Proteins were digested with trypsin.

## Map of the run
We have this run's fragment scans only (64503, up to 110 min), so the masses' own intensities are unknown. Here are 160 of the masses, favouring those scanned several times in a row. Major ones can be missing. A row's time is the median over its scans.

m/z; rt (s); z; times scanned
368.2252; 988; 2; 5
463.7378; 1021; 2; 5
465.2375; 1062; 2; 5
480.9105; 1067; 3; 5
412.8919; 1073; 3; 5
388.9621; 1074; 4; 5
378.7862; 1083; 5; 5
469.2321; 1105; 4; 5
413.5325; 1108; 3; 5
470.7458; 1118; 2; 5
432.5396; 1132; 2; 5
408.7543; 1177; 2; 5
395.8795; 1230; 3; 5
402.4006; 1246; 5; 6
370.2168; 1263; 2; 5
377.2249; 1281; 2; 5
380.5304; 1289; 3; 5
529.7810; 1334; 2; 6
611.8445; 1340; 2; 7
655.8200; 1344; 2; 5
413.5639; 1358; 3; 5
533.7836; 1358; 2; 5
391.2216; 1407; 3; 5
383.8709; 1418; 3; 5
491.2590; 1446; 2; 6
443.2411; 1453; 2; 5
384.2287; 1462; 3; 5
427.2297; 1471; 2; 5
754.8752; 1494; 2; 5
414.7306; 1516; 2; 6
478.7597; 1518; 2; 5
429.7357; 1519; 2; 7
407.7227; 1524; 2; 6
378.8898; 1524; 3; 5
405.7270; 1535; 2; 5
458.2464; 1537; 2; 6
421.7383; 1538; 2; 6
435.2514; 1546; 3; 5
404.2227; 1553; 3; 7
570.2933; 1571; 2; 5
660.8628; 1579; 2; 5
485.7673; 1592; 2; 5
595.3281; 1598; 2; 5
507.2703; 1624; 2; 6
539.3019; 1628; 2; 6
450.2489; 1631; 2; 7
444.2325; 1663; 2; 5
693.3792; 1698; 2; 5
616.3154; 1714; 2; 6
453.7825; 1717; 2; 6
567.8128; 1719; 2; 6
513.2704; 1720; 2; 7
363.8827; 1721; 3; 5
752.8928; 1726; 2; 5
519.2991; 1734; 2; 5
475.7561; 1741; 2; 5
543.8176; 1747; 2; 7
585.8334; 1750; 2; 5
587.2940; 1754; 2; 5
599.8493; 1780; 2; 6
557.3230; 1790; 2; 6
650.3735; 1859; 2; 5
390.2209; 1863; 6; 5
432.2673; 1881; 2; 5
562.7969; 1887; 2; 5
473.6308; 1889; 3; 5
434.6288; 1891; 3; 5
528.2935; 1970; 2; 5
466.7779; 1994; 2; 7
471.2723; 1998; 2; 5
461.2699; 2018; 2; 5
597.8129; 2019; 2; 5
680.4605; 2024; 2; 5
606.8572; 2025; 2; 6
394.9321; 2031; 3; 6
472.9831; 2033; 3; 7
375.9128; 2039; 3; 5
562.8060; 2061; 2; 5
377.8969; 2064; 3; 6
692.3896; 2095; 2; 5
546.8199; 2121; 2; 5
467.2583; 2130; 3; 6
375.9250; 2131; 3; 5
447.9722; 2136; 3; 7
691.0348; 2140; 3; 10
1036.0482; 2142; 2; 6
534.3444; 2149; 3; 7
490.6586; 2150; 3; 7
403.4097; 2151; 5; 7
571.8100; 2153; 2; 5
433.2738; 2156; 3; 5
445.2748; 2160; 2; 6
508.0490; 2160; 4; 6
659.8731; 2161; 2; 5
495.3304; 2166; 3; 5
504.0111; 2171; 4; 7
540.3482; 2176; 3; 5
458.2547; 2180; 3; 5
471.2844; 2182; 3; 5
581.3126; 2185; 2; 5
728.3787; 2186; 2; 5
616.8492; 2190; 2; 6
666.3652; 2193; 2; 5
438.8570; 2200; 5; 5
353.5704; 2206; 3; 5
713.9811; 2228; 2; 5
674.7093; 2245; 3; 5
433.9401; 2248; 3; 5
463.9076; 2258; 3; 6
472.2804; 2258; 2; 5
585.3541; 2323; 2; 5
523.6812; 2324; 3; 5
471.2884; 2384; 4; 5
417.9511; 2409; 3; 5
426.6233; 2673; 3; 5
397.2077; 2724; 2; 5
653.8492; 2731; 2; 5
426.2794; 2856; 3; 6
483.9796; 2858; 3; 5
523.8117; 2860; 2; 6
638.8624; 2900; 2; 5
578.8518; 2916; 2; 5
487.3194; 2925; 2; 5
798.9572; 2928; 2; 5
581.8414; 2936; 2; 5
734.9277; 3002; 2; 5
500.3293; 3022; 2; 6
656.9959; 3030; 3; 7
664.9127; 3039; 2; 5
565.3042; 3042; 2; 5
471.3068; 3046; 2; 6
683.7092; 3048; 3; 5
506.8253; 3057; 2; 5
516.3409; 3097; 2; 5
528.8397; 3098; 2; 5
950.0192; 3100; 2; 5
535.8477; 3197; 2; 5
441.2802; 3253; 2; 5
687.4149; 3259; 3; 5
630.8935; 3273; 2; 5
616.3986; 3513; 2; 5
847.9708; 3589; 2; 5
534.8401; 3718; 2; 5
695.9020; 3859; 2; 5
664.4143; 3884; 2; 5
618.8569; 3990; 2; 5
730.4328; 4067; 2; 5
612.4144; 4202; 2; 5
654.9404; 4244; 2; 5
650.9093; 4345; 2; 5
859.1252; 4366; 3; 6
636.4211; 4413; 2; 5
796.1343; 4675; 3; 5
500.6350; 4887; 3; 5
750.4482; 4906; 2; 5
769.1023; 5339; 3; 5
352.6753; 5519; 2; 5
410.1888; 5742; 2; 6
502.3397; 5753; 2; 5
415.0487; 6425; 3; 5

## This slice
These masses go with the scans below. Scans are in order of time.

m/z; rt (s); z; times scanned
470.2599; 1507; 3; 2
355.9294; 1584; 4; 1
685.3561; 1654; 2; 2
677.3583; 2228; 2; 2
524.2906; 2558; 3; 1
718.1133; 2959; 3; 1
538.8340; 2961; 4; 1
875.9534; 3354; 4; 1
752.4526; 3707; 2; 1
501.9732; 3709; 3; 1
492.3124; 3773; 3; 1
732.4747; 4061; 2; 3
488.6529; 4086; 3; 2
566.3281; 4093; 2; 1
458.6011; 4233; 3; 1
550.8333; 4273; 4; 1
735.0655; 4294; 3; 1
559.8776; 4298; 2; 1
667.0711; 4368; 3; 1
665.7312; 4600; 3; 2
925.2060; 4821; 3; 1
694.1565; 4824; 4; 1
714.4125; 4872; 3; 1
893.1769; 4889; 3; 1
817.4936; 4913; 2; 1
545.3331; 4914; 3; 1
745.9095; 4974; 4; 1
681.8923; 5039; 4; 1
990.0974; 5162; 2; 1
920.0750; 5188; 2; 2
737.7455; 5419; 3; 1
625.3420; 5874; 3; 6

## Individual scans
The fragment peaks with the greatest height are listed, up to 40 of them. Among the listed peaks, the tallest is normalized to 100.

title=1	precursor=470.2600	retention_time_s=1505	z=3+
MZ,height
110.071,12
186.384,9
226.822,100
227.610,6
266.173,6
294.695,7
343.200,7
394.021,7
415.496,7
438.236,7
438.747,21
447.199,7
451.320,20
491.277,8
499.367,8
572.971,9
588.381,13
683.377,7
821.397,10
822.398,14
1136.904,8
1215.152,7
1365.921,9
Annotation:
* 451.320 = y1 +K(tmtpro)
* 588.381 = y2 +H
* 294.695 = y2^2+
* 491.277 = b2 +(tmtpro)-GE
* 821.397 = b5 +NTD
* 343.200 = y3-18^2+
* 110.071 = immonium H
Plausible peptides: {"(tmtpro)-GENTDHK(tmtpro)": "90%"}

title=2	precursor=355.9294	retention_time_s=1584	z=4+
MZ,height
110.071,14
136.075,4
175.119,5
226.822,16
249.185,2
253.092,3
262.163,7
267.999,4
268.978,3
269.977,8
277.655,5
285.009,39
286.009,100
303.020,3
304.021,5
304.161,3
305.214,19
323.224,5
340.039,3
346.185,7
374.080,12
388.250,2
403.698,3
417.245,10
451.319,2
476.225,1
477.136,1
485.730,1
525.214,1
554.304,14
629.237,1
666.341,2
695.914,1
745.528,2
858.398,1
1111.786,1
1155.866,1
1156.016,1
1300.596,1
Annotation:
* 175.119 = y1 +R
* 304.161 = y2 +E
* 417.245 = y3 +L
* 554.304 = y4 +H
* 277.655 = y4^2+
* 346.185 = y5^2+ +H
* 403.698 = y6^2+ +D
* 476.225 = y7-18^2+
* 666.341 = b3-64
* 110.071 = immonium H
* 136.075 = immonium Y
* 305.214 = cleaved tag
Plausible peptides: {"(tmtpro)-M(ox)YDHHLER": "99%"}

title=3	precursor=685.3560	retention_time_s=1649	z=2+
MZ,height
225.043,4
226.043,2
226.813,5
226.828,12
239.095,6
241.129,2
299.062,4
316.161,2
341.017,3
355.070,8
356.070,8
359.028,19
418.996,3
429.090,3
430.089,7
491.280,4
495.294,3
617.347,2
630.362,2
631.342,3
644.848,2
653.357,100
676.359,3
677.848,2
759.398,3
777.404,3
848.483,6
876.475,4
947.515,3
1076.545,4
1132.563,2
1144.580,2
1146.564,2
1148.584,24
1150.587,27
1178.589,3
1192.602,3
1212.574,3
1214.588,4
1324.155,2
Annotation:
* 676.359 = b3 +(tmtpro)-NQE
* 777.404 = b4 +T
* 876.475 = b5 +V
* 947.515 = b6 +A
* 630.362 = y6-64
* 759.398 = b4-18
* 1178.589 = b8-17
* 848.483 = a5
* 653.357 = parent-64^2+
Plausible peptides: {"(tmtpro)-NQETVATM(ox)R": "90%"}

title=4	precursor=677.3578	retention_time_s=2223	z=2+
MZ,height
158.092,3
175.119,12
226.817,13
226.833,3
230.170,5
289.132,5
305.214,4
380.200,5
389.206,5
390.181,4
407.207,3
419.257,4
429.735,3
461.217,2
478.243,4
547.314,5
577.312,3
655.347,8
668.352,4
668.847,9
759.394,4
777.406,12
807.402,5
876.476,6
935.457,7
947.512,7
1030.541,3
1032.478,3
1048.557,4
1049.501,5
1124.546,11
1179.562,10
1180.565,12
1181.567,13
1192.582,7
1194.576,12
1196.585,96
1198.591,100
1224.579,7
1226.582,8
Against scan 3, this peptide measures about 16.00 Da lighter. The peaks in common include that scan's b4, b5 and b6.
Annotation:
* 175.119 = y1 +R
* 407.207 = y3 +TM
* 478.243 = y4 +A
* 577.312 = y5 +V
* 807.402 = y7 +ET
* 935.457 = y8 +Q
* 419.257 = b1 +(tmtpro)-N
* 547.314 = b2 +Q
* 777.406 = b4 +ET
* 876.476 = b5 +V
* 947.512 = b6 +A
* 1048.557 = b7 +T
* 158.092 = y1-17
* 289.132 = y2-17
* 390.181 = y3-17
* 461.217 = y4-17
* 759.394 = b4-18
* 1030.541 = b7-18
* 668.352 = parent-18^2+
* 668.847 = parent-17^2+
* 305.214 = cleaved tag
Plausible peptides: {"(tmtpro)-NQETVATMR": "99%"}

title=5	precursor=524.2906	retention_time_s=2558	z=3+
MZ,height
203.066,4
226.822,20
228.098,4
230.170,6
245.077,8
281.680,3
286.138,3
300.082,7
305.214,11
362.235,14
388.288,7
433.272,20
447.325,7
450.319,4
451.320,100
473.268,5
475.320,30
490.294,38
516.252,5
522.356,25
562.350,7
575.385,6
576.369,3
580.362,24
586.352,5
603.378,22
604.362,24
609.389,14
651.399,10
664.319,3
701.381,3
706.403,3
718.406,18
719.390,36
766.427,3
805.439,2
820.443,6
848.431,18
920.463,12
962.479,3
Annotation:
* 451.320 = y1 +K(tmtpro)
* 580.362 = y2 +E
* 651.399 = y3 +A
* 766.427 = y4 +D
* 433.272 = b1 +(tmtpro)-Q
* 490.294 = b2 +G
* 603.378 = b3 +L
* 718.406 = b4 +D
* 805.439 = b5 +S
* 920.463 = b6 +D
* 562.350 = y2-18
* 281.680 = y2-18^2+
* 473.268 = b2-17
* 586.352 = b3-17
* 701.381 = b4-17
* 575.385 = a3
* 203.066 = int. DS
* 286.138 = int. GLD
* 305.214 = cleaved tag
Plausible peptides: {"(tmtpro)-QGLDSDAEK(tmtpro)": "99%"}

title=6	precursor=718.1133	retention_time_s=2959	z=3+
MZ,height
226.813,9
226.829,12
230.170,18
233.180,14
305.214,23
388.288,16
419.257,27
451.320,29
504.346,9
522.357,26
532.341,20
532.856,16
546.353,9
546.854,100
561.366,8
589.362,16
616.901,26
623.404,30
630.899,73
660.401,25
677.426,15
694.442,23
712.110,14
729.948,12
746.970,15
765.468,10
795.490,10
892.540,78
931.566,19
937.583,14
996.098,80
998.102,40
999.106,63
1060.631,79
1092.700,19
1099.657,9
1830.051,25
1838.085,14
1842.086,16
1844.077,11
Annotation:
* 451.320 = y1 +K(tmtpro)
* 522.357 = y2 +A
* 623.404 = y3 +T
* 694.442 = y4 +A
* 795.490 = y5 +T
* 892.540 = y6 +P
* 1060.631 = y8 +PA
* 746.970 = y9^2+ +K(tmtpro)
* 419.257 = b1 +(tmtpro)-N
* 532.341 = b2 +L
* 589.362 = b3 +G
* 660.401 = b4 +A
* 1092.700 = b5 +K(tmtpro)
* 546.854 = b5^2+
* 630.899 = b7^2+ +PA
* 729.948 = b9^2+ +PT
* 765.468 = b10^2+ +A
* 504.346 = a2
* 561.366 = a3
* 712.110 = parent-18^3+
* 305.214 = cleaved tag
Plausible peptides: {"(tmtpro)-NLGAK(tmtpro)PAPTATAK(tmtpro)": "99%"}

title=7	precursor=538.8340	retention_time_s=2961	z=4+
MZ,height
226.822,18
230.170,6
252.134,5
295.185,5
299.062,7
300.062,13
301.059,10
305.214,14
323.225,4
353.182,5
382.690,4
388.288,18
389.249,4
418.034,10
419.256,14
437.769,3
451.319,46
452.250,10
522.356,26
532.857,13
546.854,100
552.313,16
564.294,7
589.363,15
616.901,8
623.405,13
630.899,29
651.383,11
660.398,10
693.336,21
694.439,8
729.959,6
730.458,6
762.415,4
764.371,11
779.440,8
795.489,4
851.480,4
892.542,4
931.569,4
Same neutral mass as scan 6, at another charge and at about the same time. Shared peaks include scan 6's b5^2+, b7^2+, y1, y2, y3, y4, y5 and y6.
Annotation:
* 451.319 = y1 +K(tmtpro)
* 522.356 = y2 +A
* 623.405 = y3 +T
* 694.439 = y4 +A
* 795.489 = y5 +T
* 892.542 = y6 +P
* 419.256 = b1 +(tmtpro)-N
* 589.363 = b3 +LG
* 660.398 = b4 +A
* 546.854 = b5^2+ +K(tmtpro)
* 630.899 = b7^2+ +PA
* 437.769 = y6-18^2+
* 305.214 = cleaved tag
Plausible peptides: {"(tmtpro)-NLGAK(tmtpro)PAPTATAK(tmtpro)": "90%"}
Likely co-fragmented peptide: (tmtpro)-DGSEAAQVYITR/3 at m/z 538.62, with y3 389.249, y4 552.313, b3 564.294, y5 651.383, b4 693.336, b5 764.371, y6 779.440

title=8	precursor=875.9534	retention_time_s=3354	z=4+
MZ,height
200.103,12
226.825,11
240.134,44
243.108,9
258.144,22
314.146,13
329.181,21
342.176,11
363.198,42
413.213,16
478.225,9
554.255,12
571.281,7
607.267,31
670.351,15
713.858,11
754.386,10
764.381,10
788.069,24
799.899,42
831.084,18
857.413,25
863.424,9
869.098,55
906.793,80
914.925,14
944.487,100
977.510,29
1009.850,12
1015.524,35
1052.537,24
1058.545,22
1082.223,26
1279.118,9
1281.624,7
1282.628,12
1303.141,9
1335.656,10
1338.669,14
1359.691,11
Annotation:
* 363.198 = y3 +STR
* 478.225 = y4 +D
* 607.267 = y5 +E
* 713.858 = y10^2+
* 764.381 = y11^2+ +T
* 799.899 = y12^2+ +A
* 857.413 = y13^2+ +D
* 914.925 = y14^2+ +D
* 754.386 = y15^3+ +K(tmtpro)
* 788.069 = y16^3+ +T
* 831.084 = y17^3+ +E
* 1303.141 = y18^2+ +N
* 869.098 = y18^3+
* 1359.691 = y19^2+ +L
* 906.793 = y19^3+
* 944.487 = y20^3+ +I
* 977.510 = y21^3+ +V
* 1015.524 = y22^3+ +N
* 258.144 = b3 +ASV
* 329.181 = b4 +A
* 571.281 = b6 +QN
* 670.351 = b7 +V
* 240.134 = b3-18
* 554.255 = b6-17
* 200.103 = int. AQ
* 243.108 = int. QN
* 314.146 = int. AQN
* 342.176 = int. QNV
* 413.213 = int. VAQN
Plausible peptides: {"ASVAQNVILNETK(tmtpro)DDATGNK(tmtpro)TDEDSTR": "99%"}

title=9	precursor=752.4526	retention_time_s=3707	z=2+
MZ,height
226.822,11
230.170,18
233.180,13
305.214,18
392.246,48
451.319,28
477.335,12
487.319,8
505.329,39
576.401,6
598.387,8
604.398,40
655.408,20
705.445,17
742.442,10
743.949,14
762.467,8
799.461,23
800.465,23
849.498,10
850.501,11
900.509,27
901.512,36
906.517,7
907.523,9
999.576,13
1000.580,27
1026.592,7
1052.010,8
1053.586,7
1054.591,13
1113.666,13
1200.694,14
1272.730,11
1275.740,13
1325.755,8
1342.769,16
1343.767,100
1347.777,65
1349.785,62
Annotation:
* 451.319 = y1 +K(tmtpro)
* 598.387 = y2 +F
* 655.408 = y3 +G
* 742.442 = y4 +S
* 799.461 = y5 +G
* 900.509 = y6 +T
* 999.576 = y7 +V
* 392.246 = b1 +(tmtpro)-S
* 505.329 = b2 +I
* 604.398 = b3 +V
* 705.445 = b4 +T
* 762.467 = b5 +G
* 849.498 = b6 +S
* 906.517 = b7 +G
* 1053.586 = b8 +F
* 487.319 = b2-18
* 477.335 = a2
* 576.401 = a3
* 305.214 = cleaved tag
* 800.465 = y5 iso1
Plausible peptides: {"(tmtpro)-SIVTGSGFK(tmtpro)": "99%"}

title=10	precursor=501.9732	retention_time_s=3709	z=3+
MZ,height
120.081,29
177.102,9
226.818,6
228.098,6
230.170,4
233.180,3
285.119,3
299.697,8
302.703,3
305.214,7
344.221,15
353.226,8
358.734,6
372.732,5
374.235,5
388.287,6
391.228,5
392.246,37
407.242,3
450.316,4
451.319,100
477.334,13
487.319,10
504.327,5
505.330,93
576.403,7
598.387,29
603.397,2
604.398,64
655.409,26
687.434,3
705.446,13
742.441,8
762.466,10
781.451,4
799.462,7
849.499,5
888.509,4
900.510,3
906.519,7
The same neutral mass as scan 9, in a different charge state and at about the same time. Recurring here: scan 9's b6, b7, y1, y2, y3, y4, y5 and y6.
Annotation:
* 451.319 = y1 +K(tmtpro)
* 598.387 = y2 +F
* 299.697 = y2^2+
* 655.409 = y3 +G
* 742.441 = y4 +S
* 799.462 = y5 +G
* 900.510 = y6 +T
* 392.246 = b1 +(tmtpro)-S
* 505.330 = b2 +I
* 604.398 = b3 +V
* 705.446 = b4 +T
* 762.466 = b5 +G
* 849.499 = b6 +S
* 906.519 = b7 +G
* 781.451 = y5-18
* 391.228 = y5-18^2+
* 487.319 = b2-18
* 687.434 = b4-18
* 888.509 = b7-18
* 477.334 = a2
* 576.403 = a3
* 120.081 = immonium F
* 305.214 = cleaved tag
Plausible peptides: {"(tmtpro)-SIVTGSGFK(tmtpro)": "99%"}

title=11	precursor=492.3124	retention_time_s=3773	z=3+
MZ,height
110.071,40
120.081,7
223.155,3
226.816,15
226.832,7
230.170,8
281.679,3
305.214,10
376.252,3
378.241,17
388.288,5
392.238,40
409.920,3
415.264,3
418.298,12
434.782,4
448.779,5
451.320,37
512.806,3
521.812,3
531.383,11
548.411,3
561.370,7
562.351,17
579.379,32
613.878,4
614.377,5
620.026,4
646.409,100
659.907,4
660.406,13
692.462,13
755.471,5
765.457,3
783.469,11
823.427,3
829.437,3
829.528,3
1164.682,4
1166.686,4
Annotation:
* 451.320 = y1 +K(tmtpro)
* 579.379 = y2 +Q
* 692.462 = y3 +L
* 829.528 = y4 +H
* 415.264 = y4^2+
* 418.298 = b1 +(tmtpro)-L
* 531.383 = b2 +L
* 646.409 = b3 +D
* 783.469 = b4 +H
* 392.238 = b4^2+
* 448.779 = b5^2+ +L
* 512.806 = b6^2+ +Q
* 561.370 = y2-18
* 562.351 = y2-17
* 281.679 = y2-17^2+
* 765.457 = b4-18
* 755.471 = a4
* 110.071 = immonium H
* 305.214 = cleaved tag
Plausible peptides: {"(tmtpro)-LLDHLQK(tmtpro)": "99%"}

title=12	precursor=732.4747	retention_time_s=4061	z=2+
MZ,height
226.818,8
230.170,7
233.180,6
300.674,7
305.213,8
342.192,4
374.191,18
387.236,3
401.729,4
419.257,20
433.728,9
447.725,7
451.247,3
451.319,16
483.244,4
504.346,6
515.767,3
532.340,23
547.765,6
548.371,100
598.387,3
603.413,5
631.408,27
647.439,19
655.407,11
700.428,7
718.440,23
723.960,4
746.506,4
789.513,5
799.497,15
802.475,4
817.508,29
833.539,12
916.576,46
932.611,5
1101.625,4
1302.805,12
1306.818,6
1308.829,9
Annotation:
* 451.319 = y1 +K(tmtpro)
* 548.371 = y2 +P
* 647.439 = y3 +V
* 746.506 = y4 +V
* 833.539 = y5 +S
* 932.611 = y6 +V
* 419.257 = b1 +(tmtpro)-N
* 532.340 = b2 +L
* 631.408 = b3 +V
* 718.440 = b4 +S
* 817.508 = b5 +V
* 916.576 = b6 +V
* 700.428 = b4-18
* 799.497 = b5-18
* 504.346 = a2
* 603.413 = a3
* 789.513 = a5
* 723.960 = parent-17^2+
* 305.213 = cleaved tag
Plausible peptides: {"(tmtpro)-NLVSVVPK(tmtpro)": "99%"}

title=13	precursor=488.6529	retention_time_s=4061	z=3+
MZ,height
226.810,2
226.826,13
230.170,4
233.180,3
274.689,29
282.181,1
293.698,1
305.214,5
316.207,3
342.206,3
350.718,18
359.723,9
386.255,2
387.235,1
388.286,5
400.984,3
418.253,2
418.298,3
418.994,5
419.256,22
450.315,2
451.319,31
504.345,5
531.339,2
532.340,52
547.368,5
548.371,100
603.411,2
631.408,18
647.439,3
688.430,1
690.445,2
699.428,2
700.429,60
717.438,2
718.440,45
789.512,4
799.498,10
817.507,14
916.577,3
The same neutral mass as scan 12, in a different charge state and at about the same time. Recurring here: scan 12's b2, b3, b4, b5, b6, y1, y2 and y3.
Annotation:
* 451.319 = y1 +K(tmtpro)
* 548.371 = y2 +P
* 274.689 = y2^2+
* 647.439 = y3 +V
* 419.256 = b1 +(tmtpro)-N
* 532.340 = b2 +L
* 631.408 = b3 +V
* 718.440 = b4 +S
* 817.507 = b5 +V
* 916.577 = b6 +V
* 531.339 = y2-17
* 700.429 = b4-18
* 799.498 = b5-18
* 504.345 = a2
* 603.411 = a3
* 690.445 = a4
* 789.512 = a5
* 305.214 = cleaved tag
Plausible peptides: {"(tmtpro)-NLVSVVPK(tmtpro)": "99%"}

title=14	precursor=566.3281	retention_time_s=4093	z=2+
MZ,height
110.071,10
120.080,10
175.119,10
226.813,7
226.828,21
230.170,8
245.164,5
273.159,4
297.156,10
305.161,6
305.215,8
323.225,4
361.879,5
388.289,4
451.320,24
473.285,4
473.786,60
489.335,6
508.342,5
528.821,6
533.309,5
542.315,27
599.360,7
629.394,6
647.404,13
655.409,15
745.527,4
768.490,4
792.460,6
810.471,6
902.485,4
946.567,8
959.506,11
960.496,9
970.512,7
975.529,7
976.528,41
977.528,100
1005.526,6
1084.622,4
Annotation:
* 175.119 = y1 +R
* 489.335 = b2 +(tmtpro)-AL
* 647.404 = b4 +AS
* 810.471 = b5 +Y
* 305.161 = y2-17
* 629.394 = b4-18
* 792.460 = b5-18
* 120.080 = immonium F
* 305.215 = cleaved tag
Plausible peptides: {"(tmtpro)-ALASYFR": "90%"}

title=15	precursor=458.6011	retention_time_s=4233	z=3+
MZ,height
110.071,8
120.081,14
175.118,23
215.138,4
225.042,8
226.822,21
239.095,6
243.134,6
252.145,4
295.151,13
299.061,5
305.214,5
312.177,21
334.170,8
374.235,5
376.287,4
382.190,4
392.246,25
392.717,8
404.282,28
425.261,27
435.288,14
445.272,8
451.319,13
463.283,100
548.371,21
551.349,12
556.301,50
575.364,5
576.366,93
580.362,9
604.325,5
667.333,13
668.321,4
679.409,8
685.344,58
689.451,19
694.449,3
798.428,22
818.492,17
Annotation:
* 175.118 = y1 +R
* 312.177 = y2 +H
* 425.261 = y3 +I
* 556.301 = y4 +M
* 685.344 = y5 +E
* 798.428 = y6 +L
* 392.246 = b1 +(tmtpro)-S
* 463.283 = b2 +A
* 576.366 = b3 +L
* 689.451 = b4 +L
* 818.492 = b5 +E
* 295.151 = y2-17
* 667.333 = y5-18
* 668.321 = y5-17
* 334.170 = y5-18^2+
* 445.272 = b2-18
* 435.288 = a2
* 548.371 = a3
* 215.138 = int. LE-28
* 243.134 = int. LE
* 382.190 = int. MIH
* 110.071 = immonium H
* 305.214 = cleaved tag
Plausible peptides: {"(tmtpro)-SALLEMIHR": "99%"}

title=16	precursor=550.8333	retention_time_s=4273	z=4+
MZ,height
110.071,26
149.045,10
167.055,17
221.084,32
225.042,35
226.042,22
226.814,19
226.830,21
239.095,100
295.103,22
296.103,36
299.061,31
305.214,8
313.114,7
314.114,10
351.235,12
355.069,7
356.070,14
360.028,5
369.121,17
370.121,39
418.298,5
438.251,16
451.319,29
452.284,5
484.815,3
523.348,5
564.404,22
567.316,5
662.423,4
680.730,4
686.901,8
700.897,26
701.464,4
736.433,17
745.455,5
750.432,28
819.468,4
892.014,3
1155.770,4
Annotation:
* 451.319 = y1 +K(tmtpro)
* 564.404 = y2 +L
* 701.464 = y3 +H
* 351.235 = y3^2+
* 484.815 = y6^2+ +PAV
* 892.014 = y13^2+
* 418.298 = b1 +(tmtpro)-I
* 662.423 = b3 +ML
* 567.316 = b7^2+
* 700.897 = b10^2+ +VPA
* 750.432 = b11^2+ +V
* 110.071 = immonium H
* 305.214 = cleaved tag
Plausible peptides: {"(tmtpro)-IMLAEDRVPAVHLK(tmtpro)": "99%"}

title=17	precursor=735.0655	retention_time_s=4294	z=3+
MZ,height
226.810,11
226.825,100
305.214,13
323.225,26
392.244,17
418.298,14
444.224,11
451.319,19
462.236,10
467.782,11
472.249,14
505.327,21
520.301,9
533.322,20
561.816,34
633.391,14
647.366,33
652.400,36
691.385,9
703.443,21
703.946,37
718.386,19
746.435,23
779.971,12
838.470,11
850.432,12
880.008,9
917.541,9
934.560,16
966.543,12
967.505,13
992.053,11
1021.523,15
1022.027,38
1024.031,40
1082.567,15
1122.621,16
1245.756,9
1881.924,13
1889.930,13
Annotation:
* 934.560 = y5
* 467.782 = y5^2+
* 1122.621 = y7 +GM
* 561.816 = y7^2+
* 392.244 = b1 +(tmtpro)-S
* 505.327 = b2 +L
* 652.400 = b3 +F
* 838.470 = b4 +W
* 966.543 = b5 +Q
* 917.541 = y5-17
* 305.214 = cleaved tag
Plausible peptides: {"(tmtpro)-SLFWQDGMPETK(tmtpro)R": "99%"}

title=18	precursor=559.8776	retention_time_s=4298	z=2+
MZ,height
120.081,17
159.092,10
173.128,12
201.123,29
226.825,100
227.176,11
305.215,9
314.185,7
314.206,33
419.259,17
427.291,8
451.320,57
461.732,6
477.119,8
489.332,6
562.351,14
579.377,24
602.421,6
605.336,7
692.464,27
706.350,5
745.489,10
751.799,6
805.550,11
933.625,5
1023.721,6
Annotation:
* 451.320 = y1 +K(tmtpro)
* 579.377 = y2 +Q
* 692.464 = y3 +L
* 805.550 = y4 +L
* 201.123 = b2 +SL
* 314.206 = b3 +L
* 427.291 = b4 +L
* 562.351 = y2-17
* 173.128 = a2
* 227.176 = int. LL
* 305.215 = cleaved tag
Plausible peptides: {"SLLLLQK(tmtpro)": "99%"}

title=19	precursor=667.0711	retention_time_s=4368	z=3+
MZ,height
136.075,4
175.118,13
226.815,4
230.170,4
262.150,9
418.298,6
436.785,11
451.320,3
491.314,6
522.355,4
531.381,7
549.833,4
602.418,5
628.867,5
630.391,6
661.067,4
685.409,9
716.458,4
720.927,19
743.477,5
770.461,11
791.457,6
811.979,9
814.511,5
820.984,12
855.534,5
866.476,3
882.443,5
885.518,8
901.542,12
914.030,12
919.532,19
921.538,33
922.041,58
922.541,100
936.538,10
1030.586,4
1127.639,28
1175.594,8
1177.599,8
Annotation:
* 175.118 = y1 +R
* 630.391 = y6
* 743.477 = y7 +L
* 814.511 = y8 +A
* 901.542 = y9 +S
* 1030.586 = y10 +E
* 1127.639 = y11 +P
* 791.457 = y15^2+
* 418.298 = b1 +(tmtpro)-L
* 531.381 = b2 +L
* 602.418 = b3 +A
* 716.458 = b4 +N
* 436.785 = b5^2+ +R
* 549.833 = b7^2+ +PE
* 628.867 = b9^2+ +SA
* 685.409 = b10^2+ +L
* 720.927 = b11^2+ +A
* 770.461 = b12^2+ +V
* 820.984 = b13^2+ +T
* 855.534 = b5-17
* 811.979 = b13-18^2+
* 661.067 = parent-18^3+
Plausible peptides: {"(tmtpro)-LLANRPESALAVTLAR": "99%"}

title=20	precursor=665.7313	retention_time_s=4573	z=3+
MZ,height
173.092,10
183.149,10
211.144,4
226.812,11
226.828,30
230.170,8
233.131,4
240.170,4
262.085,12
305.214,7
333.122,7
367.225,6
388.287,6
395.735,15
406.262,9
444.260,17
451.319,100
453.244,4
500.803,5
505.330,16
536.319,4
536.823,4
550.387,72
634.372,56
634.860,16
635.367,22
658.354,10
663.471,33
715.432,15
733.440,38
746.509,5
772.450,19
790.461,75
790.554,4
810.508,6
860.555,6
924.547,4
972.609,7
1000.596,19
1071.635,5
Annotation:
* 451.319 = y1 +K(tmtpro)
* 550.387 = y2 +V
* 663.471 = y3 +L
* 810.508 = y4 +M(ox)
* 924.547 = y5 +N
* 406.262 = b1 +(tmtpro)-T
* 505.330 = b2 +V
* 634.372 = b3 +E
* 733.440 = b4 +V
* 790.461 = b5 +G
* 1000.596 = b7 +PL
* 1071.635 = b8 +A
* 746.509 = y4-64
* 860.555 = y5-64
* 715.432 = b4-18
* 772.450 = b5-18
* 972.609 = a7
* 183.149 = int. PL-28
* 211.144 = int. PL
* 262.085 = int. NM(ox)
* 333.122 = int. ANM(ox)
* 305.214 = cleaved tag
Plausible peptides: {"(tmtpro)-TVEVGPLANM(ox)LVK(tmtpro)": "99%"}

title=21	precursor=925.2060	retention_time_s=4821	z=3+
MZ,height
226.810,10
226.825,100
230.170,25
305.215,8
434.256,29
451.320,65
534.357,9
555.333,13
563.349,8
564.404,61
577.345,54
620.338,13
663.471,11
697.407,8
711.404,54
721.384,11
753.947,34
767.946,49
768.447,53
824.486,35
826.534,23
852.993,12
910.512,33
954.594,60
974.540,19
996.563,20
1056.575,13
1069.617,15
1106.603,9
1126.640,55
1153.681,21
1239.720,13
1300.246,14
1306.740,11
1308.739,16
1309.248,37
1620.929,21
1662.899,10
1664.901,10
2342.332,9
Annotation:
* 451.320 = y1 +K(tmtpro)
* 564.404 = y2 +L
* 663.471 = y3 +V
* 826.534 = y4 +Y
* 954.594 = y6 +GA
* 1069.617 = y7 +N(deam)
* 1126.640 = y8 +G
* 1239.720 = y9 +I
* 1620.929 = y13
* 434.256 = b1 +(tmtpro)-E
* 620.338 = b2 +W
* 721.384 = b3 +T
* 1153.681 = b4 +K(tmtpro)
* 577.345 = b4^2+
* 711.404 = b7^2+ +PGN
* 767.946 = b8^2+ +L
* 824.486 = b9^2+ +I
* 852.993 = b10^2+ +G
* 910.512 = b11^2+ +N(deam)
* 974.540 = b13^2+ +GA
* 534.357 = int. TK(tmtpro)
* 305.215 = cleaved tag
* 768.447 = b8^2+ iso1
Plausible peptides: {"(tmtpro)-EWTK(tmtpro)PGNLIGN(deam)GAYVLK(tmtpro)": "99%"}

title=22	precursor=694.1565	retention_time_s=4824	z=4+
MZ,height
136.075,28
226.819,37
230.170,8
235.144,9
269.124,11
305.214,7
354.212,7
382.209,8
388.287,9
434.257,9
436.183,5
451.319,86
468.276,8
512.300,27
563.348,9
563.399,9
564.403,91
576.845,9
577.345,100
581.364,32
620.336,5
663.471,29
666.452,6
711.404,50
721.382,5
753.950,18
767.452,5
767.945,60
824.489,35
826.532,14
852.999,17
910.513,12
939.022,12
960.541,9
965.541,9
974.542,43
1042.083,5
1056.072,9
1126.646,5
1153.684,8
The same neutral mass as scan 21, at another charge and at about the same time. Shared peaks include scan 21's b10^2+, b11^2+, b13^2+, y1, y2, y3, y4 and y8.
Annotation:
* 451.319 = y1 +K(tmtpro)
* 564.403 = y2 +L
* 663.471 = y3 +V
* 826.532 = y4 +Y
* 1126.646 = y8
* 434.257 = b1 +(tmtpro)-E
* 620.336 = b2 +W
* 721.382 = b3 +T
* 1153.684 = b4 +K(tmtpro)
* 577.345 = b4^2+
* 711.404 = b7^2+ +PGN
* 767.945 = b8^2+ +L
* 824.489 = b9^2+ +I
* 852.999 = b10^2+ +G
* 910.513 = b11^2+ +N(deam)
* 939.022 = b12^2+ +G
* 974.542 = b13^2+ +A
* 1056.072 = b14^2+ +Y
* 965.541 = b13-18^2+
* 269.124 = int. PGN
* 382.209 = int. PGNL
* 136.075 = immonium Y
* 305.214 = cleaved tag
Plausible peptides: {"(tmtpro)-EWTK(tmtpro)PGNLIGN(deam)GAYVLK(tmtpro)": "98%"}

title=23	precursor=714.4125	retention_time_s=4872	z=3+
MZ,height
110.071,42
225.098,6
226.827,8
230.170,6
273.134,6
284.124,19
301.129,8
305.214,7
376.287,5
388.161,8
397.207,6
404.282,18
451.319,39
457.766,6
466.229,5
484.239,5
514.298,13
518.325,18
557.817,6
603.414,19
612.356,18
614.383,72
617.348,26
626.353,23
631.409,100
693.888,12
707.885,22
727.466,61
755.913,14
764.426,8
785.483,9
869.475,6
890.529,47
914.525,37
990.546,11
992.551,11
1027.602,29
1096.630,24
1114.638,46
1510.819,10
Annotation:
* 451.319 = y1 +K(tmtpro)
* 614.383 = y2 +Y
* 727.466 = y3 +I
* 890.529 = y4 +Y
* 514.298 = y5^2+ +H
* 557.817 = y6^2+ +S
* 1510.819 = y10
* 755.913 = y10^2+
* 869.475 = y13^2+ +GGL
* 404.282 = b1 +(tmtpro)-V
* 518.325 = b3 +GG
* 631.409 = b4 +L
* 785.483 = b6 +PG
* 914.525 = b7 +E
* 1027.602 = b8 +L
* 1114.638 = b9 +S
* 626.353 = b10^2+ +H
* 707.885 = b11^2+ +Y
* 764.426 = b12^2+ +I
* 1096.630 = b9-18
* 617.348 = b10-18^2+
* 376.287 = a1
* 603.414 = a4
* 225.098 = int. SH
* 273.134 = int. HY-28
* 284.124 = int. PGE
* 301.129 = int. HY
* 388.161 = int. SHY
* 397.207 = int. LPGE
* 484.239 = int. PGELS
* 110.071 = immonium H
* 305.214 = cleaved tag
Plausible peptides: {"(tmtpro)-VGGLPGELSHYIYK(tmtpro)": "99%"}

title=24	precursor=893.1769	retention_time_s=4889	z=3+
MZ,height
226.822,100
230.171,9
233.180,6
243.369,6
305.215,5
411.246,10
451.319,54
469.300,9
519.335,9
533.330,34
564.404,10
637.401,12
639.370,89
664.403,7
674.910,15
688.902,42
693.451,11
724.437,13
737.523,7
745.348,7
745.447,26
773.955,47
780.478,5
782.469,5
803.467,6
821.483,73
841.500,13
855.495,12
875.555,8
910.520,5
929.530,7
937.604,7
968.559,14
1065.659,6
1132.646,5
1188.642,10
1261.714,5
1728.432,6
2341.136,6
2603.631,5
Annotation:
* 451.319 = y1 +K(tmtpro)
* 637.401 = y2 +W
* 724.437 = y3 +S
* 821.483 = y4 +P
* 411.246 = y4^2+
* 968.559 = y5 +F
* 1188.642 = y7 +GY
* 737.523 = b1 +(tmtpro)-K(tmtpro)
* 937.604 = b3 +AE
* 469.300 = b3^2+
* 1065.659 = b4 +Q
* 533.330 = b4^2+
* 639.370 = b6^2+ +PD
* 688.902 = b7^2+ +V
* 745.447 = b8^2+ +I
* 773.955 = b9^2+ +G
* 855.495 = b10^2+ +Y
* 803.467 = y4-18
* 305.215 = cleaved tag
Plausible peptides: {"(tmtpro)-K(tmtpro)AEQPDVIGYFPSWK(tmtpro)": "99%"}

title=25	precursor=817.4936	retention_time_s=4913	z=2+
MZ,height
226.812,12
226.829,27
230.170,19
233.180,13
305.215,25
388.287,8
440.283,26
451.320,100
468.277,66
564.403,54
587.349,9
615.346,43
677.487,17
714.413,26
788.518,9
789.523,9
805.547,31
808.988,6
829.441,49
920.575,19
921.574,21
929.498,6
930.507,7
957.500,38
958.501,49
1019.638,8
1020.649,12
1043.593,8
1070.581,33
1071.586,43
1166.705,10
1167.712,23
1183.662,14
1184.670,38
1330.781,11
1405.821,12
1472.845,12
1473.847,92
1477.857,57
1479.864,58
Annotation:
* 451.320 = y1 +K(tmtpro)
* 564.403 = y2 +I
* 677.487 = y3 +I
* 805.547 = y4 +Q
* 920.575 = y5 +D
* 1019.638 = y6 +V
* 1166.705 = y7 +F
* 468.277 = b1 +(tmtpro)-Y
* 615.346 = b2 +F
* 714.413 = b3 +V
* 829.441 = b4 +D
* 957.500 = b5 +Q
* 1070.581 = b6 +I
* 1183.662 = b7 +I
* 788.518 = y4-17
* 440.283 = a1
* 587.349 = a2
* 929.498 = a5
* 808.988 = parent-17^2+
* 305.215 = cleaved tag
* 789.523 = y4-17 iso1
* 921.574 = y5 iso1
* 930.507 = a5 iso1
* 1071.586 = b6 iso1
Plausible peptides: {"(tmtpro)-YFVDQIIK(tmtpro)": "99%"}

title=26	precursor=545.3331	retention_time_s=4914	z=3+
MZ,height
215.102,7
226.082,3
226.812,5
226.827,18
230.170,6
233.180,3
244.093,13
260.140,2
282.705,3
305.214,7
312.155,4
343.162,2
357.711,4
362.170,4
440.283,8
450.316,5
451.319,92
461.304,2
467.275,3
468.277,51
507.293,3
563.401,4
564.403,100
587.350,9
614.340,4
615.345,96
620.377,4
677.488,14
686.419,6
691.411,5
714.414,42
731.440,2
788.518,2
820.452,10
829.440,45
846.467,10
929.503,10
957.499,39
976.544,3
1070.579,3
Same neutral mass as scan 25, at another charge and at about the same time. Shared peaks include that scan's b2, b3, b4, b5, b6, y1, y2 and y3.
Annotation:
* 451.319 = y1 +K(tmtpro)
* 564.403 = y2 +I
* 282.705 = y2^2+
* 677.488 = y3 +I
* 468.277 = b1 +(tmtpro)-Y
* 615.345 = b2 +F
* 714.414 = b3 +V
* 829.440 = b4 +D
* 957.499 = b5 +Q
* 1070.579 = b6 +I
* 788.518 = y4-17
* 440.283 = a1
* 587.350 = a2
* 686.419 = a3
* 929.503 = a5
* 215.102 = int. VD
* 244.093 = int. DQ
* 343.162 = int. VDQ
* 362.170 = int. FVD
* 305.214 = cleaved tag
Plausible peptides: {"(tmtpro)-YFVDQIIK(tmtpro)": "99%"}

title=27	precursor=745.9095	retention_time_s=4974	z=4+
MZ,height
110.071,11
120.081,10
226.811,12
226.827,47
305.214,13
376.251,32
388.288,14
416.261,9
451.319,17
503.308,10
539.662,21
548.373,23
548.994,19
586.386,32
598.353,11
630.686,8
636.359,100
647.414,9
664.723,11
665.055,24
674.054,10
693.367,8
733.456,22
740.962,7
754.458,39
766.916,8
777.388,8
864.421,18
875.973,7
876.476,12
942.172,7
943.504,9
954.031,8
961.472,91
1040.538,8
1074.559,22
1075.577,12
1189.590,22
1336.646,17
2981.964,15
Annotation:
* 416.261 = y4
* 777.388 = y7 +TME
* 864.421 = y8 +S
* 961.472 = y9 +P
* 1074.559 = y10 +I
* 1189.590 = y11 +D
* 1336.646 = y12 +F
* 376.251 = b1 +(tmtpro)-A
* 586.386 = b3 +PI
* 733.456 = b4 +F
* 754.458 = b8^2+
* 548.994 = b9^3+ +H
* 954.031 = b11^2+ +FD
* 636.359 = b11^3+
* 674.054 = b12^3+ +I
* 110.071 = immonium H
* 120.081 = immonium F
* 305.214 = cleaved tag
Plausible peptides: {"(tmtpro)-APIFLDNK(tmtpro)HFDIPSTMEAAVR": "99%"}

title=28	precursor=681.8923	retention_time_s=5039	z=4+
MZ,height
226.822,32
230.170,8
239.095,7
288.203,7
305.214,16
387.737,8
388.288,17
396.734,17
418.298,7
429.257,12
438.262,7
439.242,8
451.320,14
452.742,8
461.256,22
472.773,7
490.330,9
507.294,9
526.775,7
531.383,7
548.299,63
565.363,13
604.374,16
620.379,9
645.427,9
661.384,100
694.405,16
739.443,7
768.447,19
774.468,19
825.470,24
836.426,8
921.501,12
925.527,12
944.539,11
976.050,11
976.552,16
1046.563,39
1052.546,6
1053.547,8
Annotation:
* 288.203 = y2 +LR
* 836.426 = y7
* 1046.563 = y9 +PL
* 768.447 = y11^2+ +GK(tmtpro)
* 825.470 = y12^2+ +N
* 925.527 = y14^2+ +SL
* 976.050 = y15^2+ +T
* 548.299 = b3 +(tmtpro)-AGD
* 661.384 = b4 +I
* 774.468 = b5 +I
* 944.539 = b7-18
* 490.330 = int. GK(tmtpro)
* 604.374 = int. NGK(tmtpro)
* 305.214 = cleaved tag
* 976.552 = y15^2+ iso1
Plausible peptides: {"(tmtpro)-AGDIITSLNGK(tmtpro)PLNSFAELR": "90%"}
Likely co-fragmented peptide: (tmtpro)-LLNM(ox)EMLAIENK(tmtpro)/3 at m/z 681.72, with y1 451.320, b2 531.383, y2 565.363, b3 645.427, y3 694.405, b5 921.501, b6 1052.546

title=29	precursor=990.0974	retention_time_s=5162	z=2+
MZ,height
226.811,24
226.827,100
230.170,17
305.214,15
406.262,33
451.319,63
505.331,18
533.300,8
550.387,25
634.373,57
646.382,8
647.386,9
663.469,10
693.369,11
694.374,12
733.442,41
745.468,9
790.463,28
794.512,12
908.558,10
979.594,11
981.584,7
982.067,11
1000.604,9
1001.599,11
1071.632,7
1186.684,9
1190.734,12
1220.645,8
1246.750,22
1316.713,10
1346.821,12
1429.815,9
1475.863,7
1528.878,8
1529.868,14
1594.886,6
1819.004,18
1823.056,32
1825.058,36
Compared with scan 20, this peptide measures about 15.99 Da lighter. Shared peaks include scan 20's b3, b4, b5, b7, b8, y1, y2 and y3. Moved by the same mass: that scan's y4 to 794.512, y5 to 908.558.
Annotation:
* 451.319 = y1 +K(tmtpro)
* 550.387 = y2 +V
* 663.469 = y3 +L
* 794.512 = y4 +M
* 908.558 = y5 +N
* 979.594 = y6 +A
* 1246.750 = y9 +GPL
* 406.262 = b1 +(tmtpro)-T
* 505.331 = b2 +V
* 634.373 = b3 +E
* 733.442 = b4 +V
* 790.463 = b5 +G
* 1000.604 = b7 +PL
* 1071.632 = b8 +A
* 1316.713 = b10 +NM
* 1429.815 = b11 +L
* 1528.878 = b12 +V
* 981.584 = parent-17^2+
* 305.214 = cleaved tag
Plausible peptides: {"(tmtpro)-TVEVGPLANMLVK(tmtpro)": "99%"}

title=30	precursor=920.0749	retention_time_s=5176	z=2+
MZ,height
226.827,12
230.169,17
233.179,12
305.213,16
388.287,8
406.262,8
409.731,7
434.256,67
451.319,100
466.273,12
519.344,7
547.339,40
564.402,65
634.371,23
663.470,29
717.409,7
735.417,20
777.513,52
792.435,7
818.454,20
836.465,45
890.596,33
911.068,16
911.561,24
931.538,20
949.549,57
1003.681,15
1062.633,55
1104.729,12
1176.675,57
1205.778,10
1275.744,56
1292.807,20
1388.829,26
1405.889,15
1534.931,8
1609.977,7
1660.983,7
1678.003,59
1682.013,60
Annotation:
* 451.319 = y1 +K(tmtpro)
* 564.402 = y2 +I
* 663.470 = y3 +V
* 777.513 = y4 +N
* 890.596 = y5 +L
* 1003.681 = y6 +L
* 1104.729 = y7 +T
* 1205.778 = y8 +T
* 1292.807 = y9 +S
* 1405.889 = y10 +I
* 434.256 = b1 +(tmtpro)-E
* 547.339 = b2 +I
* 634.371 = b3 +S
* 735.417 = b4 +T
* 836.465 = b5 +T
* 949.549 = b6 +L
* 1062.633 = b7 +L
* 1176.675 = b8 +N
* 1275.744 = b9 +V
* 1388.829 = b10 +I
* 717.409 = b4-18
* 818.454 = b5-18
* 931.538 = b6-18
* 406.262 = a1
* 519.344 = a2
* 911.068 = parent-18^2+
* 911.561 = parent-17^2+
* 305.213 = cleaved tag
Plausible peptides: {"(tmtpro)-EISTTLLNVIK(tmtpro)": "99%"}

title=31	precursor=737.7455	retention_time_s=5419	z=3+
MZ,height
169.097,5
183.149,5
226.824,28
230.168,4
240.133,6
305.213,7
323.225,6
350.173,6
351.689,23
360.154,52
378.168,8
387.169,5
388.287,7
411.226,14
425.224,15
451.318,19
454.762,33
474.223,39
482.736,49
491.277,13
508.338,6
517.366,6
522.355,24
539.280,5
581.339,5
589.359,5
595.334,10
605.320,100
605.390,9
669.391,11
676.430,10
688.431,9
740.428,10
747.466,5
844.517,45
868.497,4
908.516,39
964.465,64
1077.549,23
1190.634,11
Annotation:
* 451.318 = y1 +K(tmtpro)
* 522.355 = y2 +A
* 669.391 = y3 +M(ox)
* 740.428 = y4 +A
* 908.516 = y6 +PA
* 454.762 = y6^2+
* 491.277 = b2 +(tmtpro)-AD
* 605.320 = b3 +N
* 964.465 = b6 +PFD
* 1077.549 = b7 +L
* 1190.634 = b8 +L
* 605.390 = y3-64
* 676.430 = y4-64
* 747.466 = y5-64
* 844.517 = y6-64
* 169.097 = int. PA
* 240.133 = int. PAA
* 360.154 = int. PFD
* 387.169 = int. PAAM(ox)
* 305.213 = cleaved tag
Plausible peptides: {"(tmtpro)-ADNPFDLLLPAAM(ox)AK(tmtpro)": "99%"}

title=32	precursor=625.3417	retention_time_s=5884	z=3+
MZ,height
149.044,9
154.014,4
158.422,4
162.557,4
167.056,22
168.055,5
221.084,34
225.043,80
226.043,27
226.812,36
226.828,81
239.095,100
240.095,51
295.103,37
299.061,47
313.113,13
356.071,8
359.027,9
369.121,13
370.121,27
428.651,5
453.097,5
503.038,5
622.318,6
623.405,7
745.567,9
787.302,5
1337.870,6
Annotation: nothing assigned
Plausible peptides: unidentified

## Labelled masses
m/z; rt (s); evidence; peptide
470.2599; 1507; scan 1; (tmtpro)-GENTDHK(tmtpro)
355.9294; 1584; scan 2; (tmtpro)-M(ox)YDHHLER
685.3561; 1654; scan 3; (tmtpro)-NQETVATM(ox)R
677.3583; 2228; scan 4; (tmtpro)-NQETVATMR
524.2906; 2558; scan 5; (tmtpro)-QGLDSDAEK(tmtpro)
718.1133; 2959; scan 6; (tmtpro)-NLGAK(tmtpro)PAPTATAK(tmtpro)
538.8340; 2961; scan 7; (tmtpro)-NLGAK(tmtpro)PAPTATAK(tmtpro)
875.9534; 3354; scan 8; ASVAQNVILNETK(tmtpro)DDATGNK(tmtpro)TDEDSTR
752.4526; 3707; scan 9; (tmtpro)-SIVTGSGFK(tmtpro)
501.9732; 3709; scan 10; (tmtpro)-SIVTGSGFK(tmtpro)
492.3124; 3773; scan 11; (tmtpro)-LLDHLQK(tmtpro)
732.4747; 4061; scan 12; (tmtpro)-NLVSVVPK(tmtpro)
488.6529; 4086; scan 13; (tmtpro)-NLVSVVPK(tmtpro)
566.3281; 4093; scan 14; (tmtpro)-ALASYFR
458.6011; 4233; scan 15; (tmtpro)-SALLEMIHR
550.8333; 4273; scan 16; (tmtpro)-IMLAEDRVPAVHLK(tmtpro)
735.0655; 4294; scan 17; (tmtpro)-SLFWQDGMPETK(tmtpro)R
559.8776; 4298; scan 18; SLLLLQK(tmtpro)
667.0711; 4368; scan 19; (tmtpro)-LLANRPESALAVTLAR
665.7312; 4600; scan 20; (tmtpro)-TVEVGPLANM(ox)LVK(tmtpro)
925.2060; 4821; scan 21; (tmtpro)-EWTK(tmtpro)PGNLIGN(deam)GAYVLK(tmtpro)
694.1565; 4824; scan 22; (tmtpro)-EWTK(tmtpro)PGNLIGN(deam)GAYVLK(tmtpro)
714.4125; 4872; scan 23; (tmtpro)-VGGLPGELSHYIYK(tmtpro)
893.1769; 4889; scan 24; (tmtpro)-K(tmtpro)AEQPDVIGYFPSWK(tmtpro)
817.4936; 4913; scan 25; (tmtpro)-YFVDQIIK(tmtpro)
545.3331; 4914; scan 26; (tmtpro)-YFVDQIIK(tmtpro)
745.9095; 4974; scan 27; (tmtpro)-APIFLDNK(tmtpro)HFDIPSTMEAAVR
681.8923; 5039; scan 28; (tmtpro)-AGDIITSLNGK(tmtpro)PLNSFAELR
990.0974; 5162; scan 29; (tmtpro)-TVEVGPLANMLVK(tmtpro)
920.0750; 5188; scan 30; (tmtpro)-EISTTLLNVIK(tmtpro)
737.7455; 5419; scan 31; (tmtpro)-ADNPFDLLLPAAM(ox)AK(tmtpro)
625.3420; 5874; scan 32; not assigned